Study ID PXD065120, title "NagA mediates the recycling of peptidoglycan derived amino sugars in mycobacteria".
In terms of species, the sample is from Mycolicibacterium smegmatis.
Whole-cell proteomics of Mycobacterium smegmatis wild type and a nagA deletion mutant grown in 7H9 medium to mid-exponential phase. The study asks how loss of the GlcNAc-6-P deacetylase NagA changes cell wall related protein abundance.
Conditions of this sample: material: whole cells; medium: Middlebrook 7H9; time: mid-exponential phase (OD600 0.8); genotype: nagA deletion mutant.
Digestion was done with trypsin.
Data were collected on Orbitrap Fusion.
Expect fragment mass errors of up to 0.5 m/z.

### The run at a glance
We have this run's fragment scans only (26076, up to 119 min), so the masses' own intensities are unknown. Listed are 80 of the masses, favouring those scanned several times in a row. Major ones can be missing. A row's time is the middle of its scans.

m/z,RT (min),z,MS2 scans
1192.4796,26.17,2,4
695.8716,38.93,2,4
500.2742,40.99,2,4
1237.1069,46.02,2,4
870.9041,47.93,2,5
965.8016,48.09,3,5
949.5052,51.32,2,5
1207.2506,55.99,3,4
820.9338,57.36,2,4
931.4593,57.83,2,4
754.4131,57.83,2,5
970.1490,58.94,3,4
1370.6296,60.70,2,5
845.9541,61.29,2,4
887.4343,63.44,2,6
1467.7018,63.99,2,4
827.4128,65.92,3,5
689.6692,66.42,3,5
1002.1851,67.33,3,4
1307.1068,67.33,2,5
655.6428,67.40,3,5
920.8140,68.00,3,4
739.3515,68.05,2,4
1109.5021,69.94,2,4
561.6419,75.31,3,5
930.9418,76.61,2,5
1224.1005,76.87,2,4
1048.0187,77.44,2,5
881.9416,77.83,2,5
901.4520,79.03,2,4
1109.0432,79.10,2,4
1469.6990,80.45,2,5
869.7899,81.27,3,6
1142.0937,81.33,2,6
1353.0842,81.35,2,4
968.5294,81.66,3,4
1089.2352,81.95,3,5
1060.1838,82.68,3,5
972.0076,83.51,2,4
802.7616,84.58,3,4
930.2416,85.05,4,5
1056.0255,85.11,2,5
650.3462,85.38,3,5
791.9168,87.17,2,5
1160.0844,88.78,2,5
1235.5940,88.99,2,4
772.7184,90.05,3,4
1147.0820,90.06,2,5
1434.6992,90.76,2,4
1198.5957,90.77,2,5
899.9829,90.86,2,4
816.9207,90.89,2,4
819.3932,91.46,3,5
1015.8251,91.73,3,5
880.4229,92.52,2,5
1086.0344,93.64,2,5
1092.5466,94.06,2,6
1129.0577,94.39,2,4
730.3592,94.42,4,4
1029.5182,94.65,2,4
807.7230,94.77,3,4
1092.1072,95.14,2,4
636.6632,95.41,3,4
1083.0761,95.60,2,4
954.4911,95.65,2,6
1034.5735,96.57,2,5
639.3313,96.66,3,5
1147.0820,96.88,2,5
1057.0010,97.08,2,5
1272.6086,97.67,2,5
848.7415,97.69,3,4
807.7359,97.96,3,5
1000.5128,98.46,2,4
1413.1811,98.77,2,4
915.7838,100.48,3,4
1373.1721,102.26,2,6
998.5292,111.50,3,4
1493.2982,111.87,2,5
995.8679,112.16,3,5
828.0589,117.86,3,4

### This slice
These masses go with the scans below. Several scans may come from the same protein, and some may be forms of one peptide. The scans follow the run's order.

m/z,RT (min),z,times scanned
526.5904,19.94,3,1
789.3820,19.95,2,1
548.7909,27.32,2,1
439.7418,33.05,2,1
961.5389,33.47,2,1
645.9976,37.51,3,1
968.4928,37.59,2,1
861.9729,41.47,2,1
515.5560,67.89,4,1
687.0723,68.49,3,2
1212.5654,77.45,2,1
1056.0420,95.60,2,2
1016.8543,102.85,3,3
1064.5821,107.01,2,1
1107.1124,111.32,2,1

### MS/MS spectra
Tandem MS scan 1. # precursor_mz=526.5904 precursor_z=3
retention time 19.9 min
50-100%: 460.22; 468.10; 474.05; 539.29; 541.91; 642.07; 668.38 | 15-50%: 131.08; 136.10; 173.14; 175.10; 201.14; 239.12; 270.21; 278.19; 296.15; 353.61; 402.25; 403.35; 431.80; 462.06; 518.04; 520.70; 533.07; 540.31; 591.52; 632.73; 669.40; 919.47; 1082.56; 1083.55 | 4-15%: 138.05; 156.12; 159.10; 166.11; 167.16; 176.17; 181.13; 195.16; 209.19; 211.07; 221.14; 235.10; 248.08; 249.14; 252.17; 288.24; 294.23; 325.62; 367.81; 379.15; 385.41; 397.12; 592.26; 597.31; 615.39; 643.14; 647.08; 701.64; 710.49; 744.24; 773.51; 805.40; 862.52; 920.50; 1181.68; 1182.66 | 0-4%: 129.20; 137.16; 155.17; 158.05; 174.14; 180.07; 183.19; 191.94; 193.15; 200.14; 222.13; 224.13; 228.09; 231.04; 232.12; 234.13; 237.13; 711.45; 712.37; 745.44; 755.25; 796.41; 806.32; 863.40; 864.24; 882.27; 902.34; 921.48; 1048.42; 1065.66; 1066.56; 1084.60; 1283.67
Hits:
1. SAHTVYGGHEHNLR - 99%
Ions assigned: y9++ at 541.91, y4+ at 539.29, y11++ at 642.07, y12+++ at 474.05, y5+ at 668.38, y8++ at 460.22, y6++ at 403.35, y10++ at 591.52, b3+ at 296.15, y8+ at 919.47, y9+ at 1082.56, a2+ at 131.08, y7++ at 431.80, b3-H2O+ at 278.19, y1+ at 175.10, y3+ at 402.25, Y immonium at 136.10, y9+ M+1 at 1083.55, y4+ M+1 at 540.31, y5+ M+1 at 669.40, y2-H2O+ or y4++ at 270.21, y8+ M+1 at 920.50, y7+ at 862.52, y2+ at 288.24, y6+ at 805.40, b4+ at 397.12, b4-H2O+ at 379.15, y12++ at 710.49, b8+ at 773.51, y10+ at 1181.68, b2+ at 159.10, y10+ M+1 at 1182.66, y7+ M+1 at 863.40, y6+ M+1 at 806.32

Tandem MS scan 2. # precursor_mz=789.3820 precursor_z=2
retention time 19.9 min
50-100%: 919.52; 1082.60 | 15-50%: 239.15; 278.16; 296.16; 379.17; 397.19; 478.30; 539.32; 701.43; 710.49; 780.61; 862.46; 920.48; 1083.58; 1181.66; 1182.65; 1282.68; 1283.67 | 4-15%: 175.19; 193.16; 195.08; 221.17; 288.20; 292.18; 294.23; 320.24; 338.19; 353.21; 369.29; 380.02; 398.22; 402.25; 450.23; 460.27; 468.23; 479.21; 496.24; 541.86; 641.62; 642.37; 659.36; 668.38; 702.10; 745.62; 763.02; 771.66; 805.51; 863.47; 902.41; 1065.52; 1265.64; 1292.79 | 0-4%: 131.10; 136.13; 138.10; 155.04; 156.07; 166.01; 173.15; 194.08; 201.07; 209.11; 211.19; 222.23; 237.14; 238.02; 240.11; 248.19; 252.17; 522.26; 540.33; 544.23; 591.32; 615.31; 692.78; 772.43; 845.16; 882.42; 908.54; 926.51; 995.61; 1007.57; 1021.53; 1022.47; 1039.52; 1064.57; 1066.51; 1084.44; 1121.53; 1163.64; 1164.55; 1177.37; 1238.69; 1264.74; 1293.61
The same neutral mass as scan 1, at another charge and at about the same time. Shared peaks include that scan's y7+, y8+, y8++, y9+, y9++, y10+, y10++ and y12++.
Hits:
1. SAHTVYGGHEHNLR - 99%
Ions assigned: y9+ at 1082.60, y8+ at 919.52, y10+ at 1181.66, b3+ at 296.16, y11+ at 1282.68, b4+ at 397.19, y12-H2O++ at 701.43, b4-H2O+ at 379.17, b5-H2O+ at 478.30, y9+ M+1 at 1083.58, y4+ at 539.32, precursor-H2O++ at 780.61, b3-H2O+ at 278.16, y12++ at 710.49, y10+ M+1 at 1182.65, y11+ M+1 at 1283.67, y8+ M+1 at 920.48, y7+ at 862.46, y1+ at 175.19, b5+ at 496.24, y5+ at 668.38, y6+ at 805.51, y3+ at 402.25, a4+ at 369.29, y9++ at 541.86, a5+ at 468.23, b4+ M+1 at 398.22, b4-H2O+ M+1 at 380.02, b6+ at 659.36, y8++ at 460.27, y11-NH3+ at 1265.64, y9-NH3+ at 1065.52, y7+ M+1 at 863.47, y2+ at 288.20, y8-NH3+ at 902.41, y4-NH3+ at 522.26, y10++ at 591.32, y9-NH3+ M+1 at 1066.51, a2+ at 131.10, b10+ at 1039.52, y11-H2O+ at 1264.74, y4+ M+1 at 540.33, y10-NH3+ at 1164.55, a9+ at 882.42, y9-H2O+ at 1064.57, Y immonium at 136.13, y10-H2O+ at 1163.64

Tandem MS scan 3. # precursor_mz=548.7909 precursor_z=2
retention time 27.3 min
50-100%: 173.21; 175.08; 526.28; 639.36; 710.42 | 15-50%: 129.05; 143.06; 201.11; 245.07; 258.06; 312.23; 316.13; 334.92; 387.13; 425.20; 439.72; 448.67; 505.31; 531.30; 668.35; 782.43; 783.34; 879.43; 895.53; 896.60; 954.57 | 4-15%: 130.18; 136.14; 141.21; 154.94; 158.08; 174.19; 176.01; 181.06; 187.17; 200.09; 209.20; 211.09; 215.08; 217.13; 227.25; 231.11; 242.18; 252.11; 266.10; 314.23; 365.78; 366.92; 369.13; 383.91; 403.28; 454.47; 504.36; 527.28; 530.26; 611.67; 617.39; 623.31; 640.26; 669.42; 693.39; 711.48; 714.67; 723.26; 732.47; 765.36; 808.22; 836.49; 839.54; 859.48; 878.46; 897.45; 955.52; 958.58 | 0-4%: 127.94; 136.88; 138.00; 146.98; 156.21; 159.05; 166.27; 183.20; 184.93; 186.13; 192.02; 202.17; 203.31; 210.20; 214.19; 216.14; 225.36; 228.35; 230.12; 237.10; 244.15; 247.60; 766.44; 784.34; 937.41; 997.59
Hits:
1. AADEALTLHR - 99%
Ions assigned: y1+ at 175.08, y5+ at 639.36, y4+ at 526.28, y6+ at 710.42, y8+ at 954.57, b3+ at 258.06, b2+ at 143.06, y2+ at 312.23, y3+ at 425.20, b4+ at 387.13, y1-NH3+ at 158.08, y7+ at 839.54, b4-H2O+ at 369.13, y6+ M+1 at 711.48, y4+ M+1 at 527.28, y5+ M+1 at 640.26, y6-NH3+ at 693.39, y8+ M+1 at 955.52, y8-NH3+ at 937.41, a3+ at 230.12

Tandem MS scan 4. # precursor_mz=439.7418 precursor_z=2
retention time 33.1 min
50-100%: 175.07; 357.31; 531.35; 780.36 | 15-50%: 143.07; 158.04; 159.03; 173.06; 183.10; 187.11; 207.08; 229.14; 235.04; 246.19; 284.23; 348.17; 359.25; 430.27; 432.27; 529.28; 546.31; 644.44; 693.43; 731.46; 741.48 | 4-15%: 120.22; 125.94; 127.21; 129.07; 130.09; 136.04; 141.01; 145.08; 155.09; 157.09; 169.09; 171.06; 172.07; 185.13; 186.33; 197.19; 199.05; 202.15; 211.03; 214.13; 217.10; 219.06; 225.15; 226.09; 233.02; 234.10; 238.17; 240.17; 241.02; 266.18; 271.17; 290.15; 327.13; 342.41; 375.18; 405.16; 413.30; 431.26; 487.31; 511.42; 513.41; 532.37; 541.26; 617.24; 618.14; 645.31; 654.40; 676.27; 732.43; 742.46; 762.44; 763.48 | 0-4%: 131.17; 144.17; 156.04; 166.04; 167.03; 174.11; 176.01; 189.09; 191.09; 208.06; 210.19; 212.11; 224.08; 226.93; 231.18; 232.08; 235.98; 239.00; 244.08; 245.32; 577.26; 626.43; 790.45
Hits:
1. M[Oxidation]SLTALAR - 99%
Ions assigned: y5+ at 531.35, y1+ at 175.07, y4+ at 430.27, a2+ at 207.08, y6+ at 644.44, b2+ at 235.04, y3+ at 359.25, y7+ at 731.46, y2+ at 246.19, y2-NH3+ at 229.14, b3+ at 348.17, y5+ M+1 at 532.37, y6+ M+1 at 645.31, y5++ at 266.18, y4-NH3+ at 413.30, y5-H2O+ at 513.41, b2-H2O+ at 217.10, y1-H2O+ at 157.09, y7+ M+1 at 732.43, y6-H2O+ at 626.43

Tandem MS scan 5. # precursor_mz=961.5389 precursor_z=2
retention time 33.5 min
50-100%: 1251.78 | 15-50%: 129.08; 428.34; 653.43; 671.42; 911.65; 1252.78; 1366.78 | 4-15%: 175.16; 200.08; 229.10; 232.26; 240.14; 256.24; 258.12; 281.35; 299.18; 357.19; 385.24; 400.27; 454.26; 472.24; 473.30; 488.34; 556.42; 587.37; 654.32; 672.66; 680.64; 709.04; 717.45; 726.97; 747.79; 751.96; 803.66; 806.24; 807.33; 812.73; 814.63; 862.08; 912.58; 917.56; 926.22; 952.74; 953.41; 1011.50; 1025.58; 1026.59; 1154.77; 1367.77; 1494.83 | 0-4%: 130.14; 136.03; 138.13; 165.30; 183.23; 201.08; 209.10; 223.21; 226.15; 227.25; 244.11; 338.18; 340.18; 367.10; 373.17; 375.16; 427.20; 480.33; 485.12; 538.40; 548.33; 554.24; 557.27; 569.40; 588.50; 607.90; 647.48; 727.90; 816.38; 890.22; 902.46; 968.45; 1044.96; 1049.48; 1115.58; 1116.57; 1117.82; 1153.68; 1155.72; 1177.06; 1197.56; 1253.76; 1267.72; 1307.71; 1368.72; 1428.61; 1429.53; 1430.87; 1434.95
Hits:
1. AKVEKDPENPQVVLTVR - 99%
Ions assigned: y11+ at 1251.78, y11+ M+1 at 1252.78, b6-H2O+ at 653.43, y8+ at 911.65, b6+ at 671.42, y12+ at 1366.78, b4+ at 428.34, y1+ at 175.16, precursor-H2O++ at 952.74, b2+ at 200.08, b3-H2O+ at 281.35, b5+ at 556.42, y15++ at 862.08, b3+ at 299.18, y4+ at 488.34, y12+ M+1 at 1367.77, y5+ at 587.37, y2-H2O+ at 256.24, b9+ at 1011.50, y3-H2O+ at 357.19, y9+ at 1025.58, y7+ at 814.63, y10+ at 1154.77, y8+ M+1 at 912.58, y13+ at 1494.83, a4+ at 400.27, y3+ at 375.16, y5+ M+1 at 588.50, b2-NH3+ at 183.23, b5+ M+1 at 557.27, b5-H2O+ at 538.40, y10+ M+1 at 1155.72

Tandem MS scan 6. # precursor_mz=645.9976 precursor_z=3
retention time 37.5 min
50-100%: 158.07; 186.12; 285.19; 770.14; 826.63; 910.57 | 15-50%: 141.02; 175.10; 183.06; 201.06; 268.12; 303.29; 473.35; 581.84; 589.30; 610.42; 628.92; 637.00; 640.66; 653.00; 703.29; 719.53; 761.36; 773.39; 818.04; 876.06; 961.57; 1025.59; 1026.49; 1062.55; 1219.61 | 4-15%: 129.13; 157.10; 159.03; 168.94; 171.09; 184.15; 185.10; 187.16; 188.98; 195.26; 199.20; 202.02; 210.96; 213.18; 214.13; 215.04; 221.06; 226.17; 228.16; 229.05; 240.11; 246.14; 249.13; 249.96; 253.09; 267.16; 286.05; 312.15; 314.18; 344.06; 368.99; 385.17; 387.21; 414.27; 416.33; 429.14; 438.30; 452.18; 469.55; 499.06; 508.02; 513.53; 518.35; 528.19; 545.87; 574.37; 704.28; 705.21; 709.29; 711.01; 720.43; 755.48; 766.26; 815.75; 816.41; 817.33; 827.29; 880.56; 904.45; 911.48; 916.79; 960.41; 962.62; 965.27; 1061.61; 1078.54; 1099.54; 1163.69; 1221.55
Hits:
1. NAVLTFAGHDHQASALGAR - 99%
Ions assigned: y15++ at 770.14, b3+ at 285.19, b2+ at 186.12, y16++ at 826.63, a2+ at 158.07, y9+ at 910.57, y14++ at 719.53, y17++ at 876.06, y1+ at 175.10, y12++ at 610.42, y3+ at 303.29, y10+ at 1025.59, b3-NH3+ at 268.12, y8+ at 773.39, y12+ at 1219.61, y11++ at 581.84, b3-H2O+ at 267.16, y8-H2O+ at 755.48, y6+ at 574.37, y4+ at 416.33, y2-H2O+ at 228.16, y10++ at 513.53, y1-H2O+ at 157.10, y2+ at 246.14, b11+ at 1163.69, y8++ at 387.21

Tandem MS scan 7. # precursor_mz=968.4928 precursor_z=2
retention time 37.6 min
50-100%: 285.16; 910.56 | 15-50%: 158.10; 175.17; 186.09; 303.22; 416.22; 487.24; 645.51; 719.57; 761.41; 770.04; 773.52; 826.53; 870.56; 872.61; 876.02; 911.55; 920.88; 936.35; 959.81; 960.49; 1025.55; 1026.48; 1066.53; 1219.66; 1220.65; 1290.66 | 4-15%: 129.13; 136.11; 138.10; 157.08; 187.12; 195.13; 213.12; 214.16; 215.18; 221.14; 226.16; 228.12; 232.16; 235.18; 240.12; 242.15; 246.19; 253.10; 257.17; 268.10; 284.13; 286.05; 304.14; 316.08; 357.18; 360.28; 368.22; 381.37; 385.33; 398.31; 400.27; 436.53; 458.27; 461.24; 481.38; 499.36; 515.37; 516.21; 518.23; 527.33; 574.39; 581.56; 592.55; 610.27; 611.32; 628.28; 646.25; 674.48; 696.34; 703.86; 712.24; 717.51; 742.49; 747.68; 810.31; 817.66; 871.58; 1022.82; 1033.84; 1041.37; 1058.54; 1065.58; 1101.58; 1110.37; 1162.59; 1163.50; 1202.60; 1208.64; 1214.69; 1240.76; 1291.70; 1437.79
The same neutral mass as scan 6, at another charge and at about the same time. The peaks in common include scan 6's y9+, y10+, y12+, y12++, y14++, y15++, y16++ and y17++.
Hits:
1. NAVLTFAGHDHQASALGAR - 99%
Ions assigned: b3+ at 285.16, y9+ at 910.56, y15++ at 770.04, precursor-H2O++ at 959.81, y12+ at 1219.66, y16++ at 826.53, b2+ at 186.09, y10+ at 1025.55, y7+ at 645.51, y13+ at 1290.66, y14++ at 719.57, y1+ at 175.17, y17++ at 876.02, y8+ at 773.52, y12+ M+1 at 1220.65, y3+ at 303.22, y4+ at 416.22, a2+ or y1-NH3+ at 158.10, y5+ at 487.24, b4+ at 398.31, y11+ at 1162.59, b3-NH3+ at 268.10, y6+ at 574.39, b16++ or y16-H2O++ at 817.66, y12++ at 610.27, b5-H2O+ at 481.38, b7+ at 717.51, y11+ M+1 at 1163.50, b4-NH3+ at 381.37, a3+ at 257.17, y12-NH3+ at 1202.60, b5+ at 499.36, y1-H2O+ at 157.08, y14+ at 1437.79, y2+ at 246.19, y2-H2O+ at 228.12

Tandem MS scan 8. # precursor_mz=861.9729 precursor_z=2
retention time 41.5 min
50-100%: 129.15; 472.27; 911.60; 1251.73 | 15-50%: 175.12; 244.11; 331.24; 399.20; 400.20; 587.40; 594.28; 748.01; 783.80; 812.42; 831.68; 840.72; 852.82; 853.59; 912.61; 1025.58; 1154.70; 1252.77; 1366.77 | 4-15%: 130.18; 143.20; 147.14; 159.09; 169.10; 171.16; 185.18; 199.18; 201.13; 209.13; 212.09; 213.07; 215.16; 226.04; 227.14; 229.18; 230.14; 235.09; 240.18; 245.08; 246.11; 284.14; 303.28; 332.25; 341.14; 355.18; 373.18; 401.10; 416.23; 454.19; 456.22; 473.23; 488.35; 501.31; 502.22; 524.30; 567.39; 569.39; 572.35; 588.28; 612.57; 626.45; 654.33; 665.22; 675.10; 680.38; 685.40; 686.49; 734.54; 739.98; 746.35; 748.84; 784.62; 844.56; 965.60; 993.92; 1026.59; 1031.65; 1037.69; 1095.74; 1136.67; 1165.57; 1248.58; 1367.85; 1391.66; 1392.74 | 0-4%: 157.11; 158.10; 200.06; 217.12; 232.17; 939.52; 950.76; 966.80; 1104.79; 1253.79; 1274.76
Against scan 5, the neutral mass is about 199.13 Da lighter. Shared peaks include scan 5's y1+, y4+, y5+, y8+, y9+, y10+, y11+ and y12+. Shifted by that mass: that scan's b4+ to 229.18 (b2+ here), b6+ to 472.27 (b4+ here), b9+ to 812.42 (b7+ here).
Hits:
1. VEKDPENPQVVLTVR - 99%
Ions assigned: y11+ at 1251.73, y8+ at 911.60, b4+ at 472.27, precursor-H2O++ at 852.82, y11+ M+1 at 1252.77, y13++ at 748.01, y5+ at 587.40, b7+ at 812.42, y12+ at 1366.77, y9+ at 1025.58, y1+ at 175.12, y8+ M+1 at 912.61, y10+ at 1154.70, y11++ at 626.45, a2+ at 201.13, b4+ M+1 at 473.23, b2+ at 229.18, b4-H2O+ at 454.19, y6+ at 686.49, y4+ at 488.35, y9+ M+1 at 1026.59, y12+ M+1 at 1367.85, b6-H2O+ at 680.38, y5+ M+1 at 588.28, y1-NH3+ at 158.10, y1-H2O+ at 157.11

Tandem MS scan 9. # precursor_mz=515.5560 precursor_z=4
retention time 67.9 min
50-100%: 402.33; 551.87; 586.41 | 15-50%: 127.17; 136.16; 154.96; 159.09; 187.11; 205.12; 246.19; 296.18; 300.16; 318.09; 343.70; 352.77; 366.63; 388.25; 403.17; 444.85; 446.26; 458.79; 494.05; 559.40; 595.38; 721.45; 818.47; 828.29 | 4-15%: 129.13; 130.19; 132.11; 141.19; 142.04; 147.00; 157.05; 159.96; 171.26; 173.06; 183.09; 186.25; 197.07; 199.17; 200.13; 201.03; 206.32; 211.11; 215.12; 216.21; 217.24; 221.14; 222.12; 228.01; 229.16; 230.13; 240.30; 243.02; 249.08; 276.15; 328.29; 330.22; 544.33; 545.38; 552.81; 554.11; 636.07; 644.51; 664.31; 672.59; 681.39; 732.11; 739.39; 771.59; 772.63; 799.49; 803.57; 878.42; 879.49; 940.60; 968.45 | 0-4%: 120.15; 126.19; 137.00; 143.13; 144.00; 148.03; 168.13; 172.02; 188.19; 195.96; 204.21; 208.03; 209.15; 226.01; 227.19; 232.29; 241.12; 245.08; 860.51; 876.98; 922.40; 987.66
Hits:
1. TRHSLHALADSVVLLTVVK - 98%
Ions assigned: b7++ at 402.33, b11-H2O++ at 586.41, b10++ at 551.87, b5+ or b11++ at 595.38, b8++ at 458.79, b6++ at 366.63, y4+ at 446.26, y2+ at 246.19, y5+ at 559.40, y6+ at 672.59, b7+ at 803.57, y1+ at 147.00, b12-H2O++ at 636.07, y7+ at 771.59, y13++ at 664.31, y1-H2O+ at 129.13, y7+ M+1 at 772.63, a2+ at 230.13, b9+ at 987.66

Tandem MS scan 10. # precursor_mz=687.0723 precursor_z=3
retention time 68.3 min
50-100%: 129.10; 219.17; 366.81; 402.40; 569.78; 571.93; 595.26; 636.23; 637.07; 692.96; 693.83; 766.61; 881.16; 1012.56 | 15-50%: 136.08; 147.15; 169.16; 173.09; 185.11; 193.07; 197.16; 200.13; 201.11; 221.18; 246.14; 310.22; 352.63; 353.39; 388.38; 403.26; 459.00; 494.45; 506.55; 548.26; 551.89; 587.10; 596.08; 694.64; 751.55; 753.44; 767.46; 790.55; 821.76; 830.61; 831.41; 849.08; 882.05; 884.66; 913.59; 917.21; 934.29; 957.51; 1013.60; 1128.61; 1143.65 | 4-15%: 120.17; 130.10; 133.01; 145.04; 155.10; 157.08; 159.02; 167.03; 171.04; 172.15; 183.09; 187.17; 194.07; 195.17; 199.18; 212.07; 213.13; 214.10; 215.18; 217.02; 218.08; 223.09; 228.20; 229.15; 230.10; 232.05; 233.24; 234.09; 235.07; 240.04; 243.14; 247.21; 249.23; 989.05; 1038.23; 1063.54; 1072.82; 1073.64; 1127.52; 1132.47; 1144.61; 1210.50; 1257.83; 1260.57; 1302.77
Same neutral mass as scan 9, in a different charge state and at about the same time. Recurring here: that scan's b6++, b7++, b8++, b10++, y1+ and y2+.
Hits:
1. TRHSLHALADSVVLLTVVK - 99%
Ions assigned: b7++ at 402.40, b6++ at 366.81, y1-H2O+ at 129.10, b5+ or b11++ at 595.26, b8++ at 459.00, y1+ at 147.15, b9++ at 494.45, b10++ at 551.89, y7-H2O+ at 753.44, y3++ at 173.09, y2+ at 246.14, y9+ or b18++ at 957.51, y11+ at 1143.65, a2+ at 230.10, y10+ at 1072.82, y11+ M+1 at 1144.61, y2-NH3+ at 229.15, y2-H2O+ at 228.20, b2-H2O+ at 240.04

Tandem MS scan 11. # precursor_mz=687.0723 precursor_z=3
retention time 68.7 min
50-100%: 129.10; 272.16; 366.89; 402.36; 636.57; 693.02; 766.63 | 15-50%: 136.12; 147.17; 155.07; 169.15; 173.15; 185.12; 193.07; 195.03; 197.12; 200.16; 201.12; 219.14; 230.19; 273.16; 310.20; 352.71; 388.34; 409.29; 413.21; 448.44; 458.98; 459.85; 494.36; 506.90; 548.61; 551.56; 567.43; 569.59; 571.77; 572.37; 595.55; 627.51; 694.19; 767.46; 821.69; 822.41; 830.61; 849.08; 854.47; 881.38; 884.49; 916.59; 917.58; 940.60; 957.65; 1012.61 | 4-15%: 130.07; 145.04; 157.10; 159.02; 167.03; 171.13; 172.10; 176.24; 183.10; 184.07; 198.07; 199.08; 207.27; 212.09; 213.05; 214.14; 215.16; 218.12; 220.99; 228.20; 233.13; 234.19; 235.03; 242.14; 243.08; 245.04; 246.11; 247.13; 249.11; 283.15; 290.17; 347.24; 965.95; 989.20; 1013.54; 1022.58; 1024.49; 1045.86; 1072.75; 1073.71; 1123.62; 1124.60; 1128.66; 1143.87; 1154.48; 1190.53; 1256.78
Same precursor as scan 10 and at about the same time. The peaks in common include that scan's b7++, b8++, b9++, y1+, y2+, y3++, y10+ and y11+.
Hits:
1. TRHSLHALADSVVLLTVVK - 99%
Ions assigned: b7++ at 402.36, b6++ at 366.89, y1-H2O+ at 129.10, b16-H2O++ at 849.08, b8++ at 458.98, b11++ at 595.55, b8+ at 916.59, y9+ at 957.65, y1+ at 147.17, y3++ at 173.15, b9++ at 494.36, a2+ at 230.19, y11+ at 1143.87, y10+ at 1072.75, y2+ at 246.11, y2-H2O+ at 228.20, y12+ at 1256.78

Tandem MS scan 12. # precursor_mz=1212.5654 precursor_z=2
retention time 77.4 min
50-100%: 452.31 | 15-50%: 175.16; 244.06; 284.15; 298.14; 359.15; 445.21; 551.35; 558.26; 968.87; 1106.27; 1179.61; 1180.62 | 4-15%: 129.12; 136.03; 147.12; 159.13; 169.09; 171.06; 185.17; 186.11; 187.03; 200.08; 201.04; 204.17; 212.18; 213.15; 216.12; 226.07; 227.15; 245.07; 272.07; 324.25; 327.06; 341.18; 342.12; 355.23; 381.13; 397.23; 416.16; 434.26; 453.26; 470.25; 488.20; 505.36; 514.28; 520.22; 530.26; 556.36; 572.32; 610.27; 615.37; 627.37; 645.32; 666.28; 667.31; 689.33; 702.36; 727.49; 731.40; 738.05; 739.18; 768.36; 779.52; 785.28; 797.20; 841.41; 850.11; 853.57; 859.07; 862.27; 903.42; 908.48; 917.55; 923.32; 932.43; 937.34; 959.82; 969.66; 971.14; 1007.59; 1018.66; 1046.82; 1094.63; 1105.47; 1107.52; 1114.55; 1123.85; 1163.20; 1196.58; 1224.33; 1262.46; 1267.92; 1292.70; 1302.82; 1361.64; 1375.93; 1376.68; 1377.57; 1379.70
Hits:
1. NEDEPAEM[Oxidation]LSIGDVEIDVPAHK - 99%
Ions assigned: y4+ at 452.31, y11+ at 1179.61, y5+ at 551.35, y2+ at 284.15, y11+ M+1 at 1180.62, b2+ at 244.06, b3+ at 359.15, b3-H2O+ at 341.18, y4+ M+1 at 453.26, y7+ at 779.52, y6+ at 666.28, y13+ at 1379.70, y1-H2O+ at 129.12, b4+ at 488.20, y8+ at 908.48, b8+ at 932.43, b2-H2O+ at 226.07, y9+ at 1007.59, y4-H2O+ at 434.26, y10-NH3+ at 1105.47, y3+ at 355.23, b4-H2O+ at 470.25, y12+ at 1292.70, b10-H2O+ at 1114.55, a2+ at 216.12, y1+ at 147.12, b7-NH3+ at 768.36, y13-H2O+ at 1361.64, b7+ at 785.28

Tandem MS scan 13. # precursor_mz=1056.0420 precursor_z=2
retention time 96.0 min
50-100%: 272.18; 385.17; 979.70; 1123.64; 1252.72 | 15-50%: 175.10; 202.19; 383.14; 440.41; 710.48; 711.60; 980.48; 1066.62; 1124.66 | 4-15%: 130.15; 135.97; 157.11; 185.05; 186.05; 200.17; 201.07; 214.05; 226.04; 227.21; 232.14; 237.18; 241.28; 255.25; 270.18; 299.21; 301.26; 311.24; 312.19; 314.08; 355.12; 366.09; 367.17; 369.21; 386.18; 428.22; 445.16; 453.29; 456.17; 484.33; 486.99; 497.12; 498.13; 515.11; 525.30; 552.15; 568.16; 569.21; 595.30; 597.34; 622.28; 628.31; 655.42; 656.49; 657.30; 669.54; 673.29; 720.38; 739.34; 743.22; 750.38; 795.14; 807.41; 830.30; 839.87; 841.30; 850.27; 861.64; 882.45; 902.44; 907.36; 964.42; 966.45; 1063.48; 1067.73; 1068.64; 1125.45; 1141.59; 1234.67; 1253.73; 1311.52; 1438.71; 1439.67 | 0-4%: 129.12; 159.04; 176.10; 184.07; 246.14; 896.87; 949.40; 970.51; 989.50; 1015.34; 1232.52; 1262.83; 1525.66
Hits:
1. LANSEASWEGSPGDLLVIPR - 99%
Ions assigned: y9+ at 979.70, y11+ at 1123.64, y2+ at 272.18, y3+ at 385.17, y12+ at 1252.72, y6+ at 710.48, y10+ at 1066.62, y1+ at 175.10, y11+ M+1 at 1124.66, y6+ M+1 at 711.60, b7+ at 673.29, b6-NH3+ at 569.21, y4+ at 484.33, b3+ at 299.21, y5+ at 597.34, y12+ M+1 at 1253.73, b7-H2O+ at 655.42, b4+ at 386.18, b6-H2O+ at 568.16, b5-NH3+ at 498.13, b5-H2O+ at 497.12, b8-H2O+ at 841.30, y7-H2O+ at 807.41, b2+ at 185.05, y13+ at 1438.71, b4-NH3+ at 369.21, y3-H2O+ at 367.17, y13+ M+1 at 1439.67, b5+ at 515.11, y12-H2O+ at 1234.67, y8+ at 882.45, y10+ M+1 at 1067.73, W immonium at 159.04, b9-H2O+ at 970.51

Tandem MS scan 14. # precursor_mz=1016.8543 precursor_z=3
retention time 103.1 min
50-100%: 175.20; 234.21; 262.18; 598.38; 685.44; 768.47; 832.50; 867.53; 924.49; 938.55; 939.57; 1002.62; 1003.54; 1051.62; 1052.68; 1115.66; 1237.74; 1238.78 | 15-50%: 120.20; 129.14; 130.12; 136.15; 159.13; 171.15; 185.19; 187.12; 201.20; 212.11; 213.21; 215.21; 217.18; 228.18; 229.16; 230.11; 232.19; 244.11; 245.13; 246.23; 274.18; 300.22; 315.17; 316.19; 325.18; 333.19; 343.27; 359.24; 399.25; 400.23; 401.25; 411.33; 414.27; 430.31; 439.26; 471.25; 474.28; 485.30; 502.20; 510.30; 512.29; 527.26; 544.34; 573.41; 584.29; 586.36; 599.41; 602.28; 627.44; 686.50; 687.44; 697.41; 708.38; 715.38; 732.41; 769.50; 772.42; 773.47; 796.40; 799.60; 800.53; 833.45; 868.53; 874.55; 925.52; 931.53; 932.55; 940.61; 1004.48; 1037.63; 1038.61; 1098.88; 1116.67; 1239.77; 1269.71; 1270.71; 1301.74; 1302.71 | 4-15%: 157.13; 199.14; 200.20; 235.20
Hits:
1. QTLIALVDGTGLDEHESPGEATLQVIEGR - 90%
Ions assigned: b11-H2O+ at 1051.62, y1+ at 175.20, y10+ at 1115.66, b11-H2O+ M+1 at 1052.68, y10+ M+1 at 1116.67, b3+ at 343.27, b3-H2O+ at 325.18, a3+ at 315.17, y5+ at 573.41, b5+ at 527.26, b4-NH3+ at 439.26, b2-H2O+ at 212.11, b2+ at 230.11, y2+ at 232.19, y4+ at 474.28, b5-NH3+ at 510.30, y2-NH3+ at 215.21, y12+ at 1269.71, y1-H2O+ at 157.13

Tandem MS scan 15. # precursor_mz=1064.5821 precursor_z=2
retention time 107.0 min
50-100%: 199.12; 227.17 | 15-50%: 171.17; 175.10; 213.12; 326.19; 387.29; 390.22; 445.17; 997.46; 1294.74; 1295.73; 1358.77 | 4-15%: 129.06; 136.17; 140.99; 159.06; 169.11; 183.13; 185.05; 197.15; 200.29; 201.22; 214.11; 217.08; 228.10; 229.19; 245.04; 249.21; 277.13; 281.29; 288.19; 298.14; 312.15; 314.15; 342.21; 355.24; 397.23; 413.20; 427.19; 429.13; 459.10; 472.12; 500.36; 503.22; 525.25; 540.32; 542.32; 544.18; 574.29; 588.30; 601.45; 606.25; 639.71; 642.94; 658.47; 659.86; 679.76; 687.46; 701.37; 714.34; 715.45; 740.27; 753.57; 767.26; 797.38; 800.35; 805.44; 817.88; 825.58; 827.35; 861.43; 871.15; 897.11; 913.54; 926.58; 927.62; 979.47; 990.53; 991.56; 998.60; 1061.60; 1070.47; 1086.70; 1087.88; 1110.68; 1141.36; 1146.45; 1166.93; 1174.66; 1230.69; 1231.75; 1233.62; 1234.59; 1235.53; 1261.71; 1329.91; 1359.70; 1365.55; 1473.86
Hits:
1. ILVVDDDPSLAEM[Oxidation]LTIVLR - 99%
Ions assigned: b2+ at 227.17, a2+ at 199.12, b3+ at 326.19, y12+ at 1358.77, y1+ at 175.10, y3+ at 387.29, y2+ at 288.19, y9+ at 1061.60, a3+ at 298.14, y5+ at 601.45, y8+ at 990.53, y12+ M+1 at 1359.70, a4+ at 397.23, y4+ at 500.36, b5+ at 540.32, y7+ at 861.43, y6+ at 714.34, y10+ at 1174.66, y11+ at 1261.71, y8+ M+1 at 991.56, y13+ at 1473.86, a11+ at 1110.68

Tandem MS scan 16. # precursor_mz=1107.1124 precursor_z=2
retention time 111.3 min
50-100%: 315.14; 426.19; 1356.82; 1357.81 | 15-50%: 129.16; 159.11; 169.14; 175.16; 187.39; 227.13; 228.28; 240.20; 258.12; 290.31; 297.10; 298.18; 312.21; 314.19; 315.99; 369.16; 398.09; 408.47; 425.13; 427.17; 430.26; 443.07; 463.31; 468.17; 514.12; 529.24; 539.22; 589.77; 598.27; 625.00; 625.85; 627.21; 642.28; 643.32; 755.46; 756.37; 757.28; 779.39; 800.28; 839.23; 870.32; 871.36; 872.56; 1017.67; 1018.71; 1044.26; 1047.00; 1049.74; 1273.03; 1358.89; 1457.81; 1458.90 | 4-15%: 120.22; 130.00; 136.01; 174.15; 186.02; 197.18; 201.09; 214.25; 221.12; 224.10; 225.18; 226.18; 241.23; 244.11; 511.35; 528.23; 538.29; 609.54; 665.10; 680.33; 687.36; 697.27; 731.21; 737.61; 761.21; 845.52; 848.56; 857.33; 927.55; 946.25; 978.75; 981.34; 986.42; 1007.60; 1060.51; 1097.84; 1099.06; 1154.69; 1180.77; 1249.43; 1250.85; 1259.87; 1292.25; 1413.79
Hits:
1. QGEQISLTPLEFDLLVALAR - 99%
Ions assigned: b4-NH3+ at 426.19, y12+ at 1356.82, b3+ at 315.14, y7+ at 755.46, y1+ at 175.16, b5-NH3+ at 539.22, b3-NH3+ at 298.18, b4-H2O+ at 425.13, b4+ at 443.07, b4-NH3+ M+1 at 427.17, b3-H2O+ at 297.10, b2-NH3+ at 169.14, y4+ at 430.26, y6+ at 642.28, b7+ at 756.37, y9+ at 1017.67, y5+ at 529.24, b6+ at 643.32, y13+ at 1457.81, b5-H2O+ at 538.29, y5-H2O+ at 511.35, a5+ at 528.23, y11+ at 1259.87, b8+ at 857.33, b2+ at 186.02

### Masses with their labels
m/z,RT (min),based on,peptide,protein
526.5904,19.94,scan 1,SAHTVYGGHEHNLR,Cupin domain protein (A0R452)
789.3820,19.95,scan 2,SAHTVYGGHEHNLR,Cupin domain protein (A0R452)
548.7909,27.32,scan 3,AADEALTLHR,Carbohydrate kinase FGGY (I7F889)
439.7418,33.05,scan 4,M[Oxidation]SLTALAR,Cupin domain protein (A0R452)
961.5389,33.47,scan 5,AKVEKDPENPQVVLTVR,mtrA
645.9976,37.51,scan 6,NAVLTFAGHDHQASALGAR,Carbohydrate kinase FGGY (I7F889)
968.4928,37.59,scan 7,NAVLTFAGHDHQASALGAR,Carbohydrate kinase FGGY (I7F889)
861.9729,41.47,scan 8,VEKDPENPQVVLTVR,mtrA
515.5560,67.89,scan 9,TRHSLHALADSVVLLTVVK,Cupin domain protein (A0R452)
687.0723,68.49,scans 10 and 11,TRHSLHALADSVVLLTVVK,Cupin domain protein (A0R452)
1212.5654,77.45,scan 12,NEDEPAEM[Oxidation]LSIGDVEIDVPAHK,mtrA
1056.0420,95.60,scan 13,LANSEASWEGSPGDLLVIPR,Cupin domain protein (A0R452)
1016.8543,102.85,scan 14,QTLIALVDGTGLDEHESPGEATLQVIEGR,Cupin domain protein (A0R452)
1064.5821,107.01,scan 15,ILVVDDDPSLAEM[Oxidation]LTIVLR,mtrA
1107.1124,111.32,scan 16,QGEQISLTPLEFDLLVALAR,mtrA

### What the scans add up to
- Scans 1, 2, 4, 9, 10, 11, 13 and 14: 5 peptides of Cupin domain protein (MSMEG_5707, A0R452). These scans cover residues 7-14, 28-70 and 73-111 of its 117 residues.
- Scans 3, 6 and 7: 2 peptides of Carbohydrate kinase FGGY (MSMEI_1337, I7F889). These scans cover residues 256-274 and 371-380 of its 448 residues.
- Scans 5, 8, 12, 15 and 16: 5 peptides of DNA-binding response regulator MtrA (mtrA, A0QTK2). These scans cover residues 8-26, 123-144, 148-167 and 203-219 of its 228 residues.